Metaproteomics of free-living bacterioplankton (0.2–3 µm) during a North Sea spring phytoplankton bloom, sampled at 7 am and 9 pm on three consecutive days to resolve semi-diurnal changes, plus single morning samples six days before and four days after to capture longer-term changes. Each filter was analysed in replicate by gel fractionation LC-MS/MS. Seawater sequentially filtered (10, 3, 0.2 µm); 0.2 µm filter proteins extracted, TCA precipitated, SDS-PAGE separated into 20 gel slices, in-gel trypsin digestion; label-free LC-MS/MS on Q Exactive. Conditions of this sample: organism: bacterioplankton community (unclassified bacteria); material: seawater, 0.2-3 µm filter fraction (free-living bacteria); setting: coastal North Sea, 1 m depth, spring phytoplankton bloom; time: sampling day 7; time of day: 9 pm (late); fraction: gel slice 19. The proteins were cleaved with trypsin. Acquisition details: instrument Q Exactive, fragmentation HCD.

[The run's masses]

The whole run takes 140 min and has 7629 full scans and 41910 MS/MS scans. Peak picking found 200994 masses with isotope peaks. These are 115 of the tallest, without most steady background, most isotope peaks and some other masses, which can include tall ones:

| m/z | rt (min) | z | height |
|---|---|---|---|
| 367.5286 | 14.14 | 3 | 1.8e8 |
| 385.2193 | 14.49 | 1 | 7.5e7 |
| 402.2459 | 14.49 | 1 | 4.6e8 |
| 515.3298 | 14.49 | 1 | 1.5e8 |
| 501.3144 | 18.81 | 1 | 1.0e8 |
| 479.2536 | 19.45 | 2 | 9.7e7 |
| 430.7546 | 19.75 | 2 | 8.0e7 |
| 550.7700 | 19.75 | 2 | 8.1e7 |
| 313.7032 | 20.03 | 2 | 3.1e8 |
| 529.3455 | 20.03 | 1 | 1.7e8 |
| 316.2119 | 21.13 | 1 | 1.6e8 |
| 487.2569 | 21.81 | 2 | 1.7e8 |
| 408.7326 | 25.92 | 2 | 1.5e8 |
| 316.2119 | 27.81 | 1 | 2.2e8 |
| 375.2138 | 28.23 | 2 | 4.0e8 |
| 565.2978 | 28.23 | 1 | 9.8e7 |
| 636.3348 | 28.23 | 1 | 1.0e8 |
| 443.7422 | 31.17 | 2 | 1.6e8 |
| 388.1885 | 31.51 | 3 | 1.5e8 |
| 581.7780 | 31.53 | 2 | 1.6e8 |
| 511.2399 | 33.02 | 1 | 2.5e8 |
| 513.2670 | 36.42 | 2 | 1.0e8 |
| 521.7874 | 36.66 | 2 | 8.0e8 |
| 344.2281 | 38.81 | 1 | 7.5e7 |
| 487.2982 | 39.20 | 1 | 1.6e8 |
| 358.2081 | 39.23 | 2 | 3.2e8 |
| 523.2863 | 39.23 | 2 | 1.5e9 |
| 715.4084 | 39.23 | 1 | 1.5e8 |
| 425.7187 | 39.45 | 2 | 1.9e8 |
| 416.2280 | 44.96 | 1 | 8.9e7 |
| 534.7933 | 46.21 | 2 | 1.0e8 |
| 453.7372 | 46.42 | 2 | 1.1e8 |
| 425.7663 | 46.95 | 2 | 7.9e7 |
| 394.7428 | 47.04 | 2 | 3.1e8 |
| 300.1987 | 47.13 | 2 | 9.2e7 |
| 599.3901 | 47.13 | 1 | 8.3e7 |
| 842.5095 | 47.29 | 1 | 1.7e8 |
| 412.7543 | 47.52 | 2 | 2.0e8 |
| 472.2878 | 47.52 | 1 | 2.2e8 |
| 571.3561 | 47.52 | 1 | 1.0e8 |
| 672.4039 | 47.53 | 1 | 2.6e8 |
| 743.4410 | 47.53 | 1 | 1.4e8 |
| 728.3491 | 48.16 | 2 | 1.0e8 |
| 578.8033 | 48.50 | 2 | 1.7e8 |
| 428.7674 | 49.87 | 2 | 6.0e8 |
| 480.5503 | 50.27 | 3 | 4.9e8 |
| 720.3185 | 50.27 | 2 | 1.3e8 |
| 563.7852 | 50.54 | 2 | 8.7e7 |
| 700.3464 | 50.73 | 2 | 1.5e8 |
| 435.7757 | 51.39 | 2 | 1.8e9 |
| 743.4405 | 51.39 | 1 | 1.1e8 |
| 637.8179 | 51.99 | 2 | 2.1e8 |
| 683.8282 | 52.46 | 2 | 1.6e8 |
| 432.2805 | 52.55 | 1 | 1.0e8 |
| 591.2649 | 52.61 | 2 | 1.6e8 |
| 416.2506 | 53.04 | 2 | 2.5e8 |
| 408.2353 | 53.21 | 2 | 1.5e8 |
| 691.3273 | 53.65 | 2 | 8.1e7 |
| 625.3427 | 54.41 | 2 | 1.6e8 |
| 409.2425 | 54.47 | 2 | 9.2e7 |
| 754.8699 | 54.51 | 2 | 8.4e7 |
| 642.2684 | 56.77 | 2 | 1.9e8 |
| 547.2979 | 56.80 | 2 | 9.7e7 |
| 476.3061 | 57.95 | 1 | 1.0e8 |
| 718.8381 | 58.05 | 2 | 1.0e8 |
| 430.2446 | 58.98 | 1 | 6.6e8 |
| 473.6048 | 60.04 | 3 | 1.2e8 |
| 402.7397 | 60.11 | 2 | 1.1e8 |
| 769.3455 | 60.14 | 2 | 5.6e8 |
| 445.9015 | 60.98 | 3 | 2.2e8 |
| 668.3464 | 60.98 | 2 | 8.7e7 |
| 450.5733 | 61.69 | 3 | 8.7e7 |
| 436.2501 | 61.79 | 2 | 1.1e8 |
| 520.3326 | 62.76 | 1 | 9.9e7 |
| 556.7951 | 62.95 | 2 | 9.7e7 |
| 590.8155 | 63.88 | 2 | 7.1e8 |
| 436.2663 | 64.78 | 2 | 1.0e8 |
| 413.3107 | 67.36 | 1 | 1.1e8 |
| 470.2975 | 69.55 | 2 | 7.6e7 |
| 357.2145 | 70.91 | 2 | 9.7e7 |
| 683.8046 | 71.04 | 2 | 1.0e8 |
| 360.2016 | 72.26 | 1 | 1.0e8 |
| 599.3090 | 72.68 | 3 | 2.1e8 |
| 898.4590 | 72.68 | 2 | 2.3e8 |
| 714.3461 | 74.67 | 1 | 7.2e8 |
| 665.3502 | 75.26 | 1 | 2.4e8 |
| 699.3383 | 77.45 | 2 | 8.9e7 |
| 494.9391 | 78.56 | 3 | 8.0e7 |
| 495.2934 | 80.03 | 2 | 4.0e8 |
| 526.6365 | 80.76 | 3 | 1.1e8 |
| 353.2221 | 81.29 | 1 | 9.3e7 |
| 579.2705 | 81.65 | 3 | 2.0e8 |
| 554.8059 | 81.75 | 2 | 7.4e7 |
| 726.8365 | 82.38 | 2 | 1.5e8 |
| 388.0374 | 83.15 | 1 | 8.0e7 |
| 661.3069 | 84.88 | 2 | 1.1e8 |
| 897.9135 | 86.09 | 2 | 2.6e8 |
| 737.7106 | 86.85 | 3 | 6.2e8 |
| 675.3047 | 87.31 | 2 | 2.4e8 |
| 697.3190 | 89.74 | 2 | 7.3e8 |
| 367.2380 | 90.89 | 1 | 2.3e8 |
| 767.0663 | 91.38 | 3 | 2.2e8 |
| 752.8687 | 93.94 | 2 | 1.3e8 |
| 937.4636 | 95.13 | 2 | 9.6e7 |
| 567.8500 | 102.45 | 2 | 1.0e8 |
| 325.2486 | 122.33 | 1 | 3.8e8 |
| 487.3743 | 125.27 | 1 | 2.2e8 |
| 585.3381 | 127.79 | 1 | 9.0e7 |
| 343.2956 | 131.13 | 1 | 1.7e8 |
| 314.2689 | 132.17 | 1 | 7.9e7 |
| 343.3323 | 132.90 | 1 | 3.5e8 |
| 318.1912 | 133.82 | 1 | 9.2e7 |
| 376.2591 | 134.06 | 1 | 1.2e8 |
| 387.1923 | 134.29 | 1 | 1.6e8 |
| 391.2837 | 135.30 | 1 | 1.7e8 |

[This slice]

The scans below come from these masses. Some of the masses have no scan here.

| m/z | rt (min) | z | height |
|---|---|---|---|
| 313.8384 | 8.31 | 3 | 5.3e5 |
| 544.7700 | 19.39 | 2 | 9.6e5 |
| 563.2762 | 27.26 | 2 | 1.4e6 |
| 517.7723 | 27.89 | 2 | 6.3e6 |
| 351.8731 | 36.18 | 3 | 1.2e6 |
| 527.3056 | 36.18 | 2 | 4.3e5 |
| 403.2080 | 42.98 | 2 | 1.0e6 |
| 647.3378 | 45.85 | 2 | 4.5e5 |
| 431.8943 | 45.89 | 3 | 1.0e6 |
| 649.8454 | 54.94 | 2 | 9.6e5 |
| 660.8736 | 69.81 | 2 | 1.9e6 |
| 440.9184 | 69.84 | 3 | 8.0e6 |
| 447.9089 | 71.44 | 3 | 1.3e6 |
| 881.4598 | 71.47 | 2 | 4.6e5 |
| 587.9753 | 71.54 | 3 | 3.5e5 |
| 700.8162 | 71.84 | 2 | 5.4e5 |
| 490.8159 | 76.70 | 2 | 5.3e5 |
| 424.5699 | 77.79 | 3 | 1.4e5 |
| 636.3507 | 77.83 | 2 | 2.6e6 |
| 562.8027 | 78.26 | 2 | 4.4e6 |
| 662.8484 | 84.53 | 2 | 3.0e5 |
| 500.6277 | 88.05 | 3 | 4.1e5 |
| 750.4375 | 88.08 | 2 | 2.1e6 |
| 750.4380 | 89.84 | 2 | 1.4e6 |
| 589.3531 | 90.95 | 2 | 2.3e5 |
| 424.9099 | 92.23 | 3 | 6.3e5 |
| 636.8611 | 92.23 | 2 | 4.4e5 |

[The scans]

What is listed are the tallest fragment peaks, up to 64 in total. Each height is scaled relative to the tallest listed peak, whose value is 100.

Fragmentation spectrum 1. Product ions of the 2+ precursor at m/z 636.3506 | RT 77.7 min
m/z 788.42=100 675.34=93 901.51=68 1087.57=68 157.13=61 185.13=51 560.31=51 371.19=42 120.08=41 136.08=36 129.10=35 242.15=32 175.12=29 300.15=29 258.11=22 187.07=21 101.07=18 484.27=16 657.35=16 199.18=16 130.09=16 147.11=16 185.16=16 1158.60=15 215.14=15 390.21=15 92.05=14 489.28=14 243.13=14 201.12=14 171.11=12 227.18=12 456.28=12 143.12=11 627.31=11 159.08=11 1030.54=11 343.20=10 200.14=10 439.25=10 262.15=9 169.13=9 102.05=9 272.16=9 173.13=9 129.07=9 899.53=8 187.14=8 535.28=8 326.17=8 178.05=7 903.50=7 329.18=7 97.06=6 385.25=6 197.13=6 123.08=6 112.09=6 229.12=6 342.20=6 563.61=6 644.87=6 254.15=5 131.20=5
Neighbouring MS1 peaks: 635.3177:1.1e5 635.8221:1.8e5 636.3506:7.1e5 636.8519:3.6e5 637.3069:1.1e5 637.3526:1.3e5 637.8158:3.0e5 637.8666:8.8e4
Potential peptides:
- LAGELLDAVQSR: secure
Peaks accounted for:
ion	m/z
y1	175.12
y2	262.15
y3	390.21
y4	489.28
y5	560.31
y6	675.34
y7	788.42
y8	901.51
y9	1030.54
y10	1087.57
y11	1158.60
b2	185.13
b3	242.15
b4	371.19
b5	484.27
y10-H2O(2+)	535.28
a2	157.13
a4	343.20
a5	456.28
AG internal	129.07
AV-CO internal	143.12
GE-CO internal	159.08
AV internal	171.11
GE internal	187.07
LL-CO internal	199.18
LD-CO internal	201.12
EL-CO internal	215.14
LL internal	227.18
LD internal	229.12
EL internal	243.13
AGE internal	258.11
GEL internal	300.15
imm. Q	101.07
imm. E	102.05
imm. R-NH3	112.09

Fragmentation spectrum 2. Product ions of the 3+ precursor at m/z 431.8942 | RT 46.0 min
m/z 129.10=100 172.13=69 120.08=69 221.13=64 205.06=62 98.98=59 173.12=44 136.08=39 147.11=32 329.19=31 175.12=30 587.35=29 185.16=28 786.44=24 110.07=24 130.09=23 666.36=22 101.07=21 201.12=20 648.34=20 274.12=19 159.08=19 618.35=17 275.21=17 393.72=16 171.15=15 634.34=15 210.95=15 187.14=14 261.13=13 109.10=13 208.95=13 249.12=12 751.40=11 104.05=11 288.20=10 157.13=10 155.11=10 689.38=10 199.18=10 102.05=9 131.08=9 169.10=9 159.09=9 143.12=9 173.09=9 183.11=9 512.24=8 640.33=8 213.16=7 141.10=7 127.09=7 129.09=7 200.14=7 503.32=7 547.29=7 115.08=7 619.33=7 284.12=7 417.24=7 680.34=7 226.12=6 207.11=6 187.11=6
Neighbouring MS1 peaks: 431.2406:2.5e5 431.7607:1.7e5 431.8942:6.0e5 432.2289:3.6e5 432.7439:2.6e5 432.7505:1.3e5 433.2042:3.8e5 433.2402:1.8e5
Potential peptides:
- TFSATPADIDKK: secure
Peaks accounted for:
ion	m/z
y1	147.11
y2	275.21
y4	503.32
y5	618.35
y6	689.38
y7	786.44
y7(2+)	393.72
b2	249.12
y1-H2O	129.10
y1-NH3	130.09
y3-NH3(2+)	187.11
a2	221.13
PAD internal	284.12
PADID internal	512.24
PADIDK internal	640.33
imm. F	120.08

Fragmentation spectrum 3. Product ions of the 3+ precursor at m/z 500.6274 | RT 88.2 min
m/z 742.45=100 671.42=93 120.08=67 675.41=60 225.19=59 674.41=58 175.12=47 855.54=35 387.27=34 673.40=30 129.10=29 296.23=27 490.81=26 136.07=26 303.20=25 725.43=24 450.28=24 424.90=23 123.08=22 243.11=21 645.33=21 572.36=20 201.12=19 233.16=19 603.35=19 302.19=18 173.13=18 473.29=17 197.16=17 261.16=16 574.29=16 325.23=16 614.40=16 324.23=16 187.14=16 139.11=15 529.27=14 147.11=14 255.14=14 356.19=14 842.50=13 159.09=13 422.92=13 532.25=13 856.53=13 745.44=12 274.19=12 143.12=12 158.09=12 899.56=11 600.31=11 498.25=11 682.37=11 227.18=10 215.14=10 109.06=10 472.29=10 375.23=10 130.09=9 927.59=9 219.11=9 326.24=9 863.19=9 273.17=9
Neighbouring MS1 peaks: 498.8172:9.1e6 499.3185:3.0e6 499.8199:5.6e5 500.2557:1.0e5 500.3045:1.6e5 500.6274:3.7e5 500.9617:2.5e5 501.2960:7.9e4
Potential peptides:
- IFGGQAAIAGNIIVR: secure
Peaks accounted for:
ion	m/z
y1	175.12
y2	274.19
y3	387.27
y5	614.40
y6	671.42
y7	742.45
y8	855.54
b2	261.16
b6	574.29
b7	645.33
y1-NH3	158.09
y7-NH3	725.43
a2	233.16
GGQ internal	243.11
IIV internal	326.24
IAGN internal	356.19
imm. F	120.08

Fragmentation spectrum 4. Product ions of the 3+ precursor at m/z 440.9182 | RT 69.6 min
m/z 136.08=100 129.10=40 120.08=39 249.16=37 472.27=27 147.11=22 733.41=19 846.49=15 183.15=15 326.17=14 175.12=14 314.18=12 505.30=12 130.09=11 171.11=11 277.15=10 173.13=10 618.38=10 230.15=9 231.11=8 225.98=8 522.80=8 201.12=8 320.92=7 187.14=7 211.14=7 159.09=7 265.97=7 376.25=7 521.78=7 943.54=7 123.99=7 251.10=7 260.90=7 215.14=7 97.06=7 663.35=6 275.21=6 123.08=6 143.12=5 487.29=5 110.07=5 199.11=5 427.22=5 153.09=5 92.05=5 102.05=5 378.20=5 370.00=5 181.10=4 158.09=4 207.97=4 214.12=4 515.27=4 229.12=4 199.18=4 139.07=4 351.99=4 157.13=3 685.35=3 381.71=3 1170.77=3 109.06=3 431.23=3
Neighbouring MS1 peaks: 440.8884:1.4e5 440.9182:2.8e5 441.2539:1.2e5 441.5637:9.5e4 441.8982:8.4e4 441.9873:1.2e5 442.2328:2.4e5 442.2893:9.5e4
Potential peptides:
- YLTPLDIETKK: secure
Peaks accounted for:
ion	m/z
y1	147.11
y2	275.21
y3	376.25
y4	505.30
y5	618.38
y6	733.41
y7	846.49
y8	943.54
y8(2+)	472.27
y9(2+)	522.80
b2	277.15
b3	378.20
y1-H2O	129.10
y1-NH3	130.09
y4-H2O	487.29
b6-H2O	685.35
a2	249.16
TP-CO internal	171.11
TP-H2O internal	181.10
PL-CO internal	183.15
LT-CO internal	187.14
TP internal	199.11
LD-CO internal	201.12
PL internal	211.14
LT internal	215.14
LD internal	229.12
TK internal	230.15
PLD internal	326.17
TPLD internal	427.22
imm. E	102.05
imm. Y	136.08

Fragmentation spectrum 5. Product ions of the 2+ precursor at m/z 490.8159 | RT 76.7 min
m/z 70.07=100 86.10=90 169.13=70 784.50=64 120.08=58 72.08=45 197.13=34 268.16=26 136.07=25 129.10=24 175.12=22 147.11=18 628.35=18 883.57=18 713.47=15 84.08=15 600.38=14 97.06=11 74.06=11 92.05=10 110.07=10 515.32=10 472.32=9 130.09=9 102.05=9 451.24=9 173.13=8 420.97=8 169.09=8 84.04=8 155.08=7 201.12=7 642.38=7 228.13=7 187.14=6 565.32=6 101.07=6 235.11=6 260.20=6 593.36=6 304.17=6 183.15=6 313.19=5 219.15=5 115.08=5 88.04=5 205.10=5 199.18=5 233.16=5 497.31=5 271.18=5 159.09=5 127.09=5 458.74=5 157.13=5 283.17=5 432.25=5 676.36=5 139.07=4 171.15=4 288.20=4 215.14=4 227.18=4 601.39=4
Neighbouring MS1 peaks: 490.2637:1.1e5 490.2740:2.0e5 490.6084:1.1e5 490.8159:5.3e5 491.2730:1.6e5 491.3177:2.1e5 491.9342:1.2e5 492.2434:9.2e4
Potential peptides: unidentified

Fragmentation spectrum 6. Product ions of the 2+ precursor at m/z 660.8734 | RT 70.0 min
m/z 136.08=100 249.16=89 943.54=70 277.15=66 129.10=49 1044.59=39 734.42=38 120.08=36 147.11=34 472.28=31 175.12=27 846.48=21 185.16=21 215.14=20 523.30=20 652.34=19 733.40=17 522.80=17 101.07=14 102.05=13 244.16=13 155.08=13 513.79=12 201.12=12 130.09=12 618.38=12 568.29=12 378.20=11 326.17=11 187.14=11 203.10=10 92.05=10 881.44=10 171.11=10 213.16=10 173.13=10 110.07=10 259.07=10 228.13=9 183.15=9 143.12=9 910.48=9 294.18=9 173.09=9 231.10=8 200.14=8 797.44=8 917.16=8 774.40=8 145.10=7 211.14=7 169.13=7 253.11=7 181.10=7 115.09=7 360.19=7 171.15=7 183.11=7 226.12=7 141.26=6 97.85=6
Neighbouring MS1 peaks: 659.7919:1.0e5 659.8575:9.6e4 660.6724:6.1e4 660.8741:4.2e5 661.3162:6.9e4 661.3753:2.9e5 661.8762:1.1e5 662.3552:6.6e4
Same neutral mass as scan 4, at another charge and at about the same time. Recurring here: scan 4's b3, y1, y5, y6, y7, y8, y8(2+) and y9(2+).
Potential peptides:
- YLTPLDIETKK: secure
Peaks accounted for:
ion	m/z
y1	147.11
y5	618.38
y6	733.40
y7	846.48
y8	943.54
y8(2+)	472.28
y9	1044.59
y9(2+)	522.80
b2	277.15
b3	378.20
y1-H2O	129.10
y1-NH3	130.09
y9-H2O(2+)	513.79
b3-H2O	360.19
a2	249.16
PL-CO internal	183.15
LT-CO internal	187.14
ET-CO internal	203.10
PL internal	211.14
LT internal	215.14
ET internal	231.10
PLD internal	326.17
PLDIE internal	568.29
imm. E	102.05
imm. Y	136.08
y9(2+) M+1	523.30

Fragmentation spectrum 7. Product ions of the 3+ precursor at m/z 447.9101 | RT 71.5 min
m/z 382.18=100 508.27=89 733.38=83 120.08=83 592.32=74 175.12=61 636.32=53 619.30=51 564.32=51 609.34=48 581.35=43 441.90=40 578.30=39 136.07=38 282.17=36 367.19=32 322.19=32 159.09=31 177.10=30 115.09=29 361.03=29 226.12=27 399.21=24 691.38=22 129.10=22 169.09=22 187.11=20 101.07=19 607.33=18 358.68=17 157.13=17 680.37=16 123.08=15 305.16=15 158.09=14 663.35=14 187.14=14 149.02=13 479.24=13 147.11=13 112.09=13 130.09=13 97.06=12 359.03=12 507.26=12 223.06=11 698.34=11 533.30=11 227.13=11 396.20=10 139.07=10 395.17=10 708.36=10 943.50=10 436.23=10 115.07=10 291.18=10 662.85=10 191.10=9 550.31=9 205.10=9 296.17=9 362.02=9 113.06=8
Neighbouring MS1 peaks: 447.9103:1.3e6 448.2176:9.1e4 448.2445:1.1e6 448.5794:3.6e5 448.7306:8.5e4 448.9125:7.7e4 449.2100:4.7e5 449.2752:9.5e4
Potential peptides:
- QNRPLPQWFR: secure
Peaks accounted for:
ion	m/z
y1	175.12
y2	322.19
y3	508.27
y4	636.32
y5	733.38
y5(2+)	367.19
y7	943.50
y8(2+)	550.31
y9(2+)	607.33
b3	399.21
b5	609.34
y1-NH3	158.09
y2-NH3	305.16
y4-NH3	619.30
y5-NH3(2+)	358.68
b3-NH3	382.18
b3-H2O(2+)	191.10
b4-NH3	479.24
b5-NH3	592.32
b5-H2O(2+)	296.17
a1	101.07
a5	581.35
precursor-H2O(3+)	441.90
PQ internal	226.12
imm. R-NH3	112.09
imm. F	120.08
imm. W	159.09

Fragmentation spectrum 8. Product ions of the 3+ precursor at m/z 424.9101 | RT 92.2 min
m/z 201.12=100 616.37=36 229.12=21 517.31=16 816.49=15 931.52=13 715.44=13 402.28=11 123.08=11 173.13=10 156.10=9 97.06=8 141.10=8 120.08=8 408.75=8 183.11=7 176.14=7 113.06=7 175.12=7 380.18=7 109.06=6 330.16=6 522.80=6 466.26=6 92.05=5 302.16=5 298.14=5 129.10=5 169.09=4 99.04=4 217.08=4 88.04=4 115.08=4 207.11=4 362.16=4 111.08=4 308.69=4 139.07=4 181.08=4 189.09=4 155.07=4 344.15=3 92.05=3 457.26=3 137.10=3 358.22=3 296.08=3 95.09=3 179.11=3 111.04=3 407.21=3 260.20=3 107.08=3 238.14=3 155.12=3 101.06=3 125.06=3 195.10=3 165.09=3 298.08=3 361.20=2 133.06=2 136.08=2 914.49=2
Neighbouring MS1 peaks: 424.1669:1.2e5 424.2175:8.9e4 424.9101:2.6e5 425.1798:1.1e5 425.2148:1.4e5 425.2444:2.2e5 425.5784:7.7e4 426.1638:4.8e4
Potential peptides:
- DIIDTVVDKVR: secure
Peaks accounted for:
ion	m/z
y1	175.12
y3	402.28
y4	517.31
y5	616.37
y5(2+)	308.69
y6	715.44
y6(2+)	358.22
y7	816.49
y7(2+)	408.75
y8	931.52
y8(2+)	466.26
y9(2+)	522.80
b2	229.12
y8-NH3	914.49
y8-H2O(2+)	457.26
a1	88.04
a2	201.12
DT-CO internal	189.09
DT internal	217.08
IDT internal	330.16

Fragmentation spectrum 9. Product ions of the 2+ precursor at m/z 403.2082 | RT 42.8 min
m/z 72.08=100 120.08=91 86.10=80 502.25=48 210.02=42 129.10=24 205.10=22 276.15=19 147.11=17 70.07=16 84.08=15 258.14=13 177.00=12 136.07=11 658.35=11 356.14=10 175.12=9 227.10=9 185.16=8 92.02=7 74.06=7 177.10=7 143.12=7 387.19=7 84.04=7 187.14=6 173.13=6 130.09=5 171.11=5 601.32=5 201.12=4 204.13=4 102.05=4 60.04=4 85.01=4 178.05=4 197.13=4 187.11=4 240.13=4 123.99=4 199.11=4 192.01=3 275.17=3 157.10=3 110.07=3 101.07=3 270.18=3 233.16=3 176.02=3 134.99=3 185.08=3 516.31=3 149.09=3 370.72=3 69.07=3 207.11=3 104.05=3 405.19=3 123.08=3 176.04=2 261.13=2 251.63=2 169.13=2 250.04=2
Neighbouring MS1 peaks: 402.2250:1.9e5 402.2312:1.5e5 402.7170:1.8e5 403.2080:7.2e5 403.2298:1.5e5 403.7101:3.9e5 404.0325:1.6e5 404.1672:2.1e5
Potential peptides:
- FGVPEEK: probable
Peaks accounted for:
ion	m/z
y1	147.11
y2	276.15
y3	405.19
y4	502.25
y4(2+)	251.63
y5	601.32
b2	205.10
y1-H2O	129.10
y1-NH3	130.09
y2-H2O	258.14
y3-H2O	387.19
a2	177.10
GV internal	157.10
VP-CO internal	169.13
VP internal	197.13
PE-CO internal	199.11
PE internal	227.10
imm. P	70.07
imm. V	72.08
imm. E-H2O	84.04
imm. K-NH3	84.08
imm. E	102.05
imm. F	120.08

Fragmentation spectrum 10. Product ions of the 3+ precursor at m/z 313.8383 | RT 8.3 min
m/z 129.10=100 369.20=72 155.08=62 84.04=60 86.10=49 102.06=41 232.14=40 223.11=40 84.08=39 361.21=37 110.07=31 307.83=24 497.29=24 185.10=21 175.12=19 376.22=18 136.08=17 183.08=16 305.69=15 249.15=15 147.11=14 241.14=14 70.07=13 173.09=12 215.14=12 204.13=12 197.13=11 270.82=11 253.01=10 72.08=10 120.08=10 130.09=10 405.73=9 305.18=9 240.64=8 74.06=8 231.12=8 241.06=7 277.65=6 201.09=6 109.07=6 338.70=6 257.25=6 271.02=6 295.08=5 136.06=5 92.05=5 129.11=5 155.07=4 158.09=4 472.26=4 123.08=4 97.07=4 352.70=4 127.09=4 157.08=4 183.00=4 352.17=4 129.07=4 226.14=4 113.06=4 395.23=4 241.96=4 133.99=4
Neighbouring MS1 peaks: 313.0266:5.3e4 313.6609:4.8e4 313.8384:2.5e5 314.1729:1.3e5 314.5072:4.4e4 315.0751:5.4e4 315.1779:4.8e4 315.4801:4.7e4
Potential peptides:
- EAEIKHGR: favoured
- EAELKHGR: outside chance
The sequence fits with Ile and with Leu.
Peaks accounted for (first sequence):
ion	m/z
y1	175.12
y2	232.14
y3	369.20
y3(2+)	185.10
y4	497.29
y4(2+)	249.15
y5(2+)	305.69
y7(2+)	405.73
y7(3+)	270.82
b2	201.09
y1-NH3	158.09
y3-NH3	352.17
y4-NH3(2+)	240.64
y6-H2O(2+)	361.21
b2-H2O	183.08
a1	102.06
a2	173.09
precursor-H2O(3+)	307.83
imm. E-H2O	84.04
imm. K-NH3	84.08
imm. L/I	86.10
imm. H	110.07
imm. R	129.11

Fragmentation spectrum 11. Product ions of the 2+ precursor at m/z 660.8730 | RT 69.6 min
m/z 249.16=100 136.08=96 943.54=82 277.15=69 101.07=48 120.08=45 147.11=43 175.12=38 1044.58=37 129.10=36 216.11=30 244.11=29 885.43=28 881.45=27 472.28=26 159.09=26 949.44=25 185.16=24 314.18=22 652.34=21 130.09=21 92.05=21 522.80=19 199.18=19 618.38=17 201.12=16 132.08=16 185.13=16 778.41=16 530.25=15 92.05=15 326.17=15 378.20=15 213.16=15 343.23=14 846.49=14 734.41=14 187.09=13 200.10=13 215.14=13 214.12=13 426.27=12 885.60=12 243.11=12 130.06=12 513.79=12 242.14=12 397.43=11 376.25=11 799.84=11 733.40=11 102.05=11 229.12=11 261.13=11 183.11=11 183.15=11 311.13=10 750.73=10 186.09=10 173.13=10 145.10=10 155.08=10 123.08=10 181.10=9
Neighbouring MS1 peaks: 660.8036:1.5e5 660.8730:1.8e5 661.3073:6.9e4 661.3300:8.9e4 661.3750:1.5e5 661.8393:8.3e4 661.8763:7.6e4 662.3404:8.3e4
The same precursor as scan 6 and at about the same time. The peaks in common include scan 6's y1, y5, y6, y7, y8, y8(2+), y9 and y9(2+).
Potential peptides:
- YLTPLDIETKK: secure
Peaks accounted for:
ion	m/z
y1	147.11
y3	376.25
y5	618.38
y6	733.40
y7	846.49
y8	943.54
y8(2+)	472.28
y9	1044.58
y9(2+)	522.80
b2	277.15
b3	378.20
y1-H2O	129.10
y1-NH3	130.09
y9-H2O(2+)	513.79
a2	249.16
PLD internal	326.17
imm. E	102.05
imm. Y	136.08

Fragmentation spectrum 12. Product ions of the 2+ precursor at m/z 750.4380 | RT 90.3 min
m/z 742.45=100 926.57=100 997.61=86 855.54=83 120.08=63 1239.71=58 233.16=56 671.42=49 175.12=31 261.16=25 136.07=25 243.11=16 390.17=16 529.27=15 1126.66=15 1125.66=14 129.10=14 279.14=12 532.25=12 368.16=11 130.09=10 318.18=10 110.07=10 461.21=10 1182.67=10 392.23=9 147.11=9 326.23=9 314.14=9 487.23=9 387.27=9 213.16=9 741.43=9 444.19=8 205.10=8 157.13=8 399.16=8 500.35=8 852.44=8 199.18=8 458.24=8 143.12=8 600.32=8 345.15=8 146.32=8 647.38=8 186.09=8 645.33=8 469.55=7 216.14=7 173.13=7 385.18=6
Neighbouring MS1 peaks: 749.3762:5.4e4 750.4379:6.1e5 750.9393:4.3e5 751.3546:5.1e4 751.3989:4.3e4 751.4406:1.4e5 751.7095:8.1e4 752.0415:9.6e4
Same neutral mass as scan 3, in a different charge state, but 2 min later. Shared peaks include scan 3's b2, b7, y1, y3, y6, y7 and y8.
Potential peptides:
- IFGGQAAIAGNIIVR: secure
Peaks accounted for:
ion	m/z
y1	175.12
y3	387.27
y4	500.35
y6	671.42
y7	742.45
y8	855.54
y9	926.57
y10	997.61
y11	1125.66
y13	1239.71
b2	261.16
b3	318.18
b7	645.33
a2	233.16
precursor-H2O(2+)	741.43
GQ internal	186.09
FG internal	205.10
IV internal	213.16
GGQ internal	243.11
GGQA internal	314.14
FGGQ internal	390.17
imm. F	120.08
y11 M+1	1126.66

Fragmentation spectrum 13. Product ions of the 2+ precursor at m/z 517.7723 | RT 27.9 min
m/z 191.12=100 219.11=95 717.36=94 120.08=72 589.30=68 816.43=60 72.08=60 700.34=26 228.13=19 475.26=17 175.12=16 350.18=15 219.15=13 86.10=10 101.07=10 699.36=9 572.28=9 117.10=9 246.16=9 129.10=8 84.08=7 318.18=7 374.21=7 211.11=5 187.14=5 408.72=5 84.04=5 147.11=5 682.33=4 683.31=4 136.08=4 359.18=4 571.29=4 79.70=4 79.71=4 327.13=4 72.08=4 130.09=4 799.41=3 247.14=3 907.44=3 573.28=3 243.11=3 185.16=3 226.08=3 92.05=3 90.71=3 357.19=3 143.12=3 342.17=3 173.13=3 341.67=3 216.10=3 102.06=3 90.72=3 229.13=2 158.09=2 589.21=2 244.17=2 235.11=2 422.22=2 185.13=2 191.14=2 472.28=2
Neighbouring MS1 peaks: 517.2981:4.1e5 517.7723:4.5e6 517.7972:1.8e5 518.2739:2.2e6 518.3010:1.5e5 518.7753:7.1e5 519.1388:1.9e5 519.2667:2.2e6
Potential peptides:
- AFVQNTQAR: secure
Peaks accounted for:
ion	m/z
y1	175.12
y2	246.16
y3	374.21
y4	475.26
y5	589.30
y6	717.36
y6(2+)	359.18
y7	816.43
y7(2+)	408.72
b2	219.11
b3	318.18
y1-NH3	158.09
y3-NH3	357.19
y5-H2O	571.29
y5-NH3	572.28
y6-H2O	699.36
y6-NH3	700.34
y6-H2O(2+)	350.18
y7-NH3	799.41
a2	191.12
NT internal	216.10
VQ internal	228.13
QN internal	243.11
FV internal	247.14
imm. V	72.08
imm. Q-NH3	84.04
imm. Q	101.07
imm. F	120.08

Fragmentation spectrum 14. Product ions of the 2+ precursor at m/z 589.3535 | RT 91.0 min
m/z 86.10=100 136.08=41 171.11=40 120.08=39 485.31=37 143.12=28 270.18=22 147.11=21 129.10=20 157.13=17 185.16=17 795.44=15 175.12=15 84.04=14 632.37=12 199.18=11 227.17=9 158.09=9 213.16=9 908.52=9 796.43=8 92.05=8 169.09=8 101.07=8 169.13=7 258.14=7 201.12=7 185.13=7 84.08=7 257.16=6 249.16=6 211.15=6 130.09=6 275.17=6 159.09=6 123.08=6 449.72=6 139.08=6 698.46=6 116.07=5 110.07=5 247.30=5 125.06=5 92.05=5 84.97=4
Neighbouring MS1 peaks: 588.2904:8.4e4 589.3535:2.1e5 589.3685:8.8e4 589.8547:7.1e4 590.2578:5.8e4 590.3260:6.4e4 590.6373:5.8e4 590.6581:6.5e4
Potential peptides:
- AVVLYFPIQK: probable
Peaks accounted for:
ion	m/z
y1	147.11
y2	275.17
y4	485.31
y5	632.37
y6	795.44
y7	908.52
b2	171.11
b3	270.18
y1-H2O	129.10
y1-NH3	130.09
y2-H2O	257.16
y2-NH3	258.14
a2	143.12
VL-CO internal	185.16
PI internal	211.15
VL internal	213.16
imm. Q-NH3	84.04
imm. K-NH3	84.08
imm. L/I	86.10
imm. Q	101.07
imm. F	120.08
imm. Y	136.08

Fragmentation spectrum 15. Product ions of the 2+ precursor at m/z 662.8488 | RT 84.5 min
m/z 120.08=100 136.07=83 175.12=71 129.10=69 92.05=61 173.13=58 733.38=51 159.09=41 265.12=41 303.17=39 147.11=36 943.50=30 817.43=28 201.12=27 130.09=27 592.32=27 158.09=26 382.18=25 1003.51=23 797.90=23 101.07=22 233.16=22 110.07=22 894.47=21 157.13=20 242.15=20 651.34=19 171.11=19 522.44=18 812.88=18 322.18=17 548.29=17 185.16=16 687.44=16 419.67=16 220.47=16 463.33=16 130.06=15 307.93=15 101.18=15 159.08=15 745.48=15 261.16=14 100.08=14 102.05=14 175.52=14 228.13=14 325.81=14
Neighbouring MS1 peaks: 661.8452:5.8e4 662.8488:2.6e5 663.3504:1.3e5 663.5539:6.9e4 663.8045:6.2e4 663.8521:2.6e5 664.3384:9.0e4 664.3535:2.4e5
Compared with scan 7, the neutral mass is about 17.03 Da lighter. The peaks in common include that scan's y1, y2, y5 and y7. Moved by the same mass: scan 7's b3 to 382.18, b5 to 592.32.
Potential peptides:
- [Gln->pyro-Glu]-QNRPLPQWFR: secure
Peaks accounted for:
ion	m/z
y1	175.12
y2	322.18
y5	733.38
y7	943.50
b3	382.18
b5	592.32
b7	817.43
b8	1003.51
y1-NH3	158.09
imm. Q	101.07
imm. F	120.08
imm. W	159.09

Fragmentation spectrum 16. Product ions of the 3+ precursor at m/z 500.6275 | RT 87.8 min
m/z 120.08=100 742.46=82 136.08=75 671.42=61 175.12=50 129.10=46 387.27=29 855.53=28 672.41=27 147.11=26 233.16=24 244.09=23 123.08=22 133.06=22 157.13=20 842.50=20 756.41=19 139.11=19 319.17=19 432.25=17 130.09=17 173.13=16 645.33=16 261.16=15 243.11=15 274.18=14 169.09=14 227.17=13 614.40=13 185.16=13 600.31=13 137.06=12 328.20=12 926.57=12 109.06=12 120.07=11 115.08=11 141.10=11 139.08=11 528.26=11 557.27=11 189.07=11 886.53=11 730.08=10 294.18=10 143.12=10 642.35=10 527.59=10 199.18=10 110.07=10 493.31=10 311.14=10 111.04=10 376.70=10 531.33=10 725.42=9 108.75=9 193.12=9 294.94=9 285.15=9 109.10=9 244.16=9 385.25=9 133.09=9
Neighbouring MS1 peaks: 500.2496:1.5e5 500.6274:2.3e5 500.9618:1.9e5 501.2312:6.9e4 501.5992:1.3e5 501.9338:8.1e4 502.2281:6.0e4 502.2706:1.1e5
Same precursor as scan 3 and at about the same time. Shared peaks include scan 3's b7, y1, y2, y3, y5, y6, y7 and y8.
Potential peptides:
- IFGGQAAIAGNIIVR: secure
Peaks accounted for:
ion	m/z
y1	175.12
y2	274.18
y3	387.27
y5	614.40
y6	671.42
y7	742.46
y8	855.53
y9	926.57
b2	261.16
b7	645.33
y7-NH3	725.42
b6-NH3	557.27
a2	233.16
GGQ internal	243.11
GNI internal	285.15
imm. F	120.08

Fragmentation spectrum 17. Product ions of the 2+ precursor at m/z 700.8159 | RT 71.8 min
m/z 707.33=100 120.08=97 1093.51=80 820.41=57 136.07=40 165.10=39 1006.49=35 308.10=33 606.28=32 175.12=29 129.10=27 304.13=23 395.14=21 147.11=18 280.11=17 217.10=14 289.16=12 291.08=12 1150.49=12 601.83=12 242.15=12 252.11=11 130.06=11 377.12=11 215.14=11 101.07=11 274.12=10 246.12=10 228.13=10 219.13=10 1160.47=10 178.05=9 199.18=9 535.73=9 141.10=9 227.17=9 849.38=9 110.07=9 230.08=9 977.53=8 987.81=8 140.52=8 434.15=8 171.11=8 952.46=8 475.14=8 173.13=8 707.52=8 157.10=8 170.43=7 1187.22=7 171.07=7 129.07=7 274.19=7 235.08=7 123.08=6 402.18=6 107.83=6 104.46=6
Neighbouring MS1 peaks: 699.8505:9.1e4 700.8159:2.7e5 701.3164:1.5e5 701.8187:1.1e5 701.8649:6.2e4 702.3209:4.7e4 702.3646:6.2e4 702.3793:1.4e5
Potential peptides:
- FC[Carbamidomethyl]SWITSTENR: secure
Peaks accounted for:
ion	m/z
y1	175.12
y2	289.16
y5	606.28
y6	707.33
y7	820.41
y8	1006.49
y9	1093.51
b2	308.10
b3	395.14
b3-H2O	377.12
a2	280.11
IT internal	215.14
SW-CO internal	246.12
SW internal	274.12
C[Carbamidomethyl]SW internal	434.15
imm. F	120.08

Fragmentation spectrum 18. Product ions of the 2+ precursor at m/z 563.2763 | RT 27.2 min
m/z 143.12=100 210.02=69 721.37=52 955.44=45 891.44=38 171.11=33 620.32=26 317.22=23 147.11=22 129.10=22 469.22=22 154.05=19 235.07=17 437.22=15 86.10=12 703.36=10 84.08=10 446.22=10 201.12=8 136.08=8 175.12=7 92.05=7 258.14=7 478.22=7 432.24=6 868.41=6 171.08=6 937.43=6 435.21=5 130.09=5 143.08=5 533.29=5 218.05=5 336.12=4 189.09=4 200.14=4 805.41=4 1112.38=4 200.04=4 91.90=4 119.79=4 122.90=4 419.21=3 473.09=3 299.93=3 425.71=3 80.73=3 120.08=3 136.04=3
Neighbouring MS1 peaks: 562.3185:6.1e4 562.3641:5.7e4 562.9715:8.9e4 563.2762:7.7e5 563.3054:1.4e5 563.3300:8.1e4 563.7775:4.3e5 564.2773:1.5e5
Potential peptides:
- AVSM[Oxidation]TSTDGLK: secure
Peaks accounted for:
ion	m/z
y1	147.11
y3	317.22
y4	432.24
y5	533.29
y6	620.32
y7	721.37
y8	868.41
y9	955.44
y9(2+)	478.22
b2	171.11
b3	258.14
y1-H2O	129.10
y1-NH3	130.09
y7-H2O	703.36
y9-CH4SO	891.44
y9-H2O	937.43
y9-CH4SO(2+)	446.22
y9-H2O(2+)	469.22
a2	143.12
TS-H2O internal	171.08
TS internal	189.09
SM[Oxidation] internal	235.07
SM[Oxidation]T internal	336.12
imm. K-NH3	84.08
imm. L/I	86.10

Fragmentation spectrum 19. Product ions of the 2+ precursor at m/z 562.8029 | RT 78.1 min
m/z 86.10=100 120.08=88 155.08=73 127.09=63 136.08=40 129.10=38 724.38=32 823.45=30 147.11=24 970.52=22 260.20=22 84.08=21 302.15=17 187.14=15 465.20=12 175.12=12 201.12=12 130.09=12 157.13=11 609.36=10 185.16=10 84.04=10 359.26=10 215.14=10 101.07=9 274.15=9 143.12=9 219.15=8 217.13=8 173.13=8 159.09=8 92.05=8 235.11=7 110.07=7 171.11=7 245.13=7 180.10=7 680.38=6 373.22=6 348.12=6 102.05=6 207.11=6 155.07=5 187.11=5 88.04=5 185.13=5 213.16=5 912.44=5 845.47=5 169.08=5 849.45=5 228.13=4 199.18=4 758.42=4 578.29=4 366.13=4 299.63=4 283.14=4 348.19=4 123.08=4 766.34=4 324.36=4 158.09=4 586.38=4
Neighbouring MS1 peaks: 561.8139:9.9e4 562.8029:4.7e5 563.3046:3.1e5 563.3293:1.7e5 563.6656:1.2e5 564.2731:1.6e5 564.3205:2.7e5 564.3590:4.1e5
Potential peptides:
- GPFVDSYVLK: secure
Peaks accounted for:
ion	m/z
y1	147.11
y2	260.20
y3	359.26
y5	609.36
y6	724.38
y7	823.45
y8	970.52
b2	155.08
b3	302.15
b7	766.34
y1-H2O	129.10
y1-NH3	130.09
a2	127.09
a3	274.15
VL-CO internal	185.16
VL internal	213.16
PF-CO internal	217.13
PF internal	245.13
DSY-H2O internal	348.12
DSY internal	366.13
VDSY internal	465.20
imm. K-NH3	84.08
imm. L/I	86.10
imm. D	88.04
imm. F	120.08
imm. Y	136.08

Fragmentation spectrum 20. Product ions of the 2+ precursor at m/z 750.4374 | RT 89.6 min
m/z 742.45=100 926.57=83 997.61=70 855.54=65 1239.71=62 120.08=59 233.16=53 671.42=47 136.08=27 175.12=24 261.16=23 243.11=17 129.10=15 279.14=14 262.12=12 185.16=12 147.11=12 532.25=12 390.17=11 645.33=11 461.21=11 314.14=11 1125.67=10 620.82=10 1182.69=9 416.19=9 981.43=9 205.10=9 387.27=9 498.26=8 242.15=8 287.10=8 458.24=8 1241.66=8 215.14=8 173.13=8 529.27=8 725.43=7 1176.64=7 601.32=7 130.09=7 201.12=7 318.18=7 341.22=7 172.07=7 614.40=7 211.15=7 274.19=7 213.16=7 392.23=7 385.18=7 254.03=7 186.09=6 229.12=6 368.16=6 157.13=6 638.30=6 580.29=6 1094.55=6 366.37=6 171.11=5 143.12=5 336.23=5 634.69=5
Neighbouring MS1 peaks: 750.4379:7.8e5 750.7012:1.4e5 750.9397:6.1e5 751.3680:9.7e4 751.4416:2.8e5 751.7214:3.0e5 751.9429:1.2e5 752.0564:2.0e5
The same neutral mass as scan 3, at another charge. Recurring here: scan 3's b7, y1, y2, y3, y5, y6, y7 and y8.
Potential peptides:
- IFGGQAAIAGNIIVR: secure
Peaks accounted for:
ion	m/z
y1	175.12
y2	274.19
y3	387.27
y5	614.40
y6	671.42
y7	742.45
y8	855.54
y9	926.57
y10	997.61
y11	1125.67
y12	1182.69
y13	1239.71
b2	261.16
b7	645.33
y7-NH3	725.43
a2	233.16
GN internal	172.07
IV-CO internal	185.16
GQ internal	186.09
FG internal	205.10
IV internal	213.16
IAG internal	242.15
GGQ internal	243.11
FGG internal	262.12
GGQA internal	314.14
NII internal	341.22
FGGQ internal	390.17
imm. F	120.08

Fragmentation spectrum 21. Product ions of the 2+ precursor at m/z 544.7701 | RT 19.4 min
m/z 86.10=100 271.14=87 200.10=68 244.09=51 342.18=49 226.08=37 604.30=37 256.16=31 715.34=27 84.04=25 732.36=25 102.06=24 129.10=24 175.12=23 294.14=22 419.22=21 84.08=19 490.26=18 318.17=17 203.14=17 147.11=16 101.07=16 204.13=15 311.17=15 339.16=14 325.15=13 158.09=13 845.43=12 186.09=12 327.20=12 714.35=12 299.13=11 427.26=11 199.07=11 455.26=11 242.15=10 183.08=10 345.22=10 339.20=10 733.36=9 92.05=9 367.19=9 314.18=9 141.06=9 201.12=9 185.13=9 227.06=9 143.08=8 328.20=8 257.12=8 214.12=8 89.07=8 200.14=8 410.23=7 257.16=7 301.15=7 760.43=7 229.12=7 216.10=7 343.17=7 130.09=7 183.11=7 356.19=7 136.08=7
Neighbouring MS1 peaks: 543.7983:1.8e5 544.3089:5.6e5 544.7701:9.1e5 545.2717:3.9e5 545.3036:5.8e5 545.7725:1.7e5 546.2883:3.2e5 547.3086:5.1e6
Potential peptides:
- ENIQNATNGK: secure
Peaks accounted for:
ion	m/z
y1	147.11
y2	204.13
y3	318.17
y4	419.22
y5	490.26
y6	604.30
y7	732.36
y8	845.43
b2	244.09
y1-H2O	129.10
y1-NH3	130.09
y3-NH3	301.15
y6-NH3(2+)	294.14
y7-H2O	714.35
y7-NH3	715.34
b2-H2O	226.08
b2-NH3	227.06
b3-H2O	339.16
a1	102.06
a2	216.10
NA-CO internal	158.09
NA internal	186.09
IQ internal	242.15
NIQ internal	356.19
imm. E-H2O	84.04
imm. K-NH3	84.08
imm. L/I	86.10
imm. Q	101.07

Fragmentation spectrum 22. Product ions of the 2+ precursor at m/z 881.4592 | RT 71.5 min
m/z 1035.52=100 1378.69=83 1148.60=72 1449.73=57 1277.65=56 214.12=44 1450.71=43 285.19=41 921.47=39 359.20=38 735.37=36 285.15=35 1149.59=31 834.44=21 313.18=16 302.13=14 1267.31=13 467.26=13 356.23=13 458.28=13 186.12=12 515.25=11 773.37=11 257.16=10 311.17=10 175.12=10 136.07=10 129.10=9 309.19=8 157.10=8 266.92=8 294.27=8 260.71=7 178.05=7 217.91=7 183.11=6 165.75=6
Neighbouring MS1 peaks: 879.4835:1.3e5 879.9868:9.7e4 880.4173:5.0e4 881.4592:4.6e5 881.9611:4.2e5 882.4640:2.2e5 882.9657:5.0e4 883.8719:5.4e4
Potential peptides:
- VGGVATEINSVNYVSPR: secure
Peaks accounted for:
ion	m/z
y1	175.12
y3	359.20
y6	735.37
y7	834.44
y8	921.47
y9	1035.52
y10	1148.60
y11	1277.65
y12	1378.69
y13	1449.73
b2	157.10
b3	214.12
b4	313.18
b6-H2O	467.26
a2	129.10
a3	186.12
a4	285.19
GGVA internal	285.15
ATE internal	302.13
imm. Y	136.07

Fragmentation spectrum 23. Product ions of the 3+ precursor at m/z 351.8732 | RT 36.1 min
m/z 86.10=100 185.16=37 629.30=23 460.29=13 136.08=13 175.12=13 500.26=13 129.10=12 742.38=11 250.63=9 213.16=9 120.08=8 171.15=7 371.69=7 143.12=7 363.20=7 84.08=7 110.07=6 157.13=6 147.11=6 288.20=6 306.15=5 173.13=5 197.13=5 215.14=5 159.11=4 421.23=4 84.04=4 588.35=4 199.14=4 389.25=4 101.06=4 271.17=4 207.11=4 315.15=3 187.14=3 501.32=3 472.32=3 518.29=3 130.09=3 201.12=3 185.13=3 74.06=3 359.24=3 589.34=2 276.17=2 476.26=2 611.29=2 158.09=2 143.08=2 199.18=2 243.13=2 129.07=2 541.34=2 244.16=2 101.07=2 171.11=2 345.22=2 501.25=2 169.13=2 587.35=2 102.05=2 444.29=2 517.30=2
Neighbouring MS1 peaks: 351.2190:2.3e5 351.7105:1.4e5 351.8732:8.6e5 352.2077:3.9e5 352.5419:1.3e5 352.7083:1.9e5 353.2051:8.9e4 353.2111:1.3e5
Potential peptides:
- LVVIEHSTR: secure
Peaks accounted for:
ion	m/z
y1	175.12
y2	276.17
y3	363.20
y4	500.26
y4(2+)	250.63
y5	629.30
y5(2+)	315.15
y6	742.38
y6(2+)	371.69
y7(2+)	421.23
b2	213.16
y1-NH3	158.09
y5-H2O	611.29
y5-H2O(2+)	306.15
a2	185.16
VV-CO internal	171.15
VV internal	199.14
IE-CO internal	215.14
IE internal	243.13
imm. T	74.06
imm. E-H2O	84.04
imm. L/I	86.10
imm. E	102.05
imm. H	110.07

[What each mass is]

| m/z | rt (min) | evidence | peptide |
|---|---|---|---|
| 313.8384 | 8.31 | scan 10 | EAEIKHGR (I or L uncertain) |
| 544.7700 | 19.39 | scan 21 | ENIQNATNGK |
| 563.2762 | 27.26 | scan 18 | AVSM[Oxidation]TSTDGLK |
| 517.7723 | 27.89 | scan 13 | AFVQNTQAR |
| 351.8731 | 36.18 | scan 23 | LVVIEHSTR |
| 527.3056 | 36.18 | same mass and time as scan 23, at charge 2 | LVVIEHSTR |
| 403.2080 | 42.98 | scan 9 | FGVPEEK |
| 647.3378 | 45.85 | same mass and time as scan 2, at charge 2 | TFSATPADIDKK |
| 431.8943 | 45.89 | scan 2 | TFSATPADIDKK |
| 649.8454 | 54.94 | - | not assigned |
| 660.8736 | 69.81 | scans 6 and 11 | YLTPLDIETKK |
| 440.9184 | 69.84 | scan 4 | YLTPLDIETKK |
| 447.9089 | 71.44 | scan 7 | QNRPLPQWFR |
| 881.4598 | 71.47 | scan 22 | VGGVATEINSVNYVSPR |
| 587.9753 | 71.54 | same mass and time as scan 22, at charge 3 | VGGVATEINSVNYVSPR |
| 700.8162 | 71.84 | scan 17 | FC[Carbamidomethyl]SWITSTENR |
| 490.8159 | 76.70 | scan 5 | not assigned |
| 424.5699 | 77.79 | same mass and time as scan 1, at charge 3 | LAGELLDAVQSR |
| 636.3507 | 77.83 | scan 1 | LAGELLDAVQSR |
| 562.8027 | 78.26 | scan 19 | GPFVDSYVLK |
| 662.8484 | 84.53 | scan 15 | [Gln->pyro-Glu]-QNRPLPQWFR |
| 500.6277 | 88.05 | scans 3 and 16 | IFGGQAAIAGNIIVR |
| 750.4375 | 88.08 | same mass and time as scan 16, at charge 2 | IFGGQAAIAGNIIVR |
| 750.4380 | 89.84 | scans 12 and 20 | IFGGQAAIAGNIIVR |
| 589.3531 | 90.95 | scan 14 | AVVLYFPIQK |
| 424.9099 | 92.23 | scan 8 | DIIDTVVDKVR |
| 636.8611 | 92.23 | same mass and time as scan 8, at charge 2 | DIIDTVVDKVR |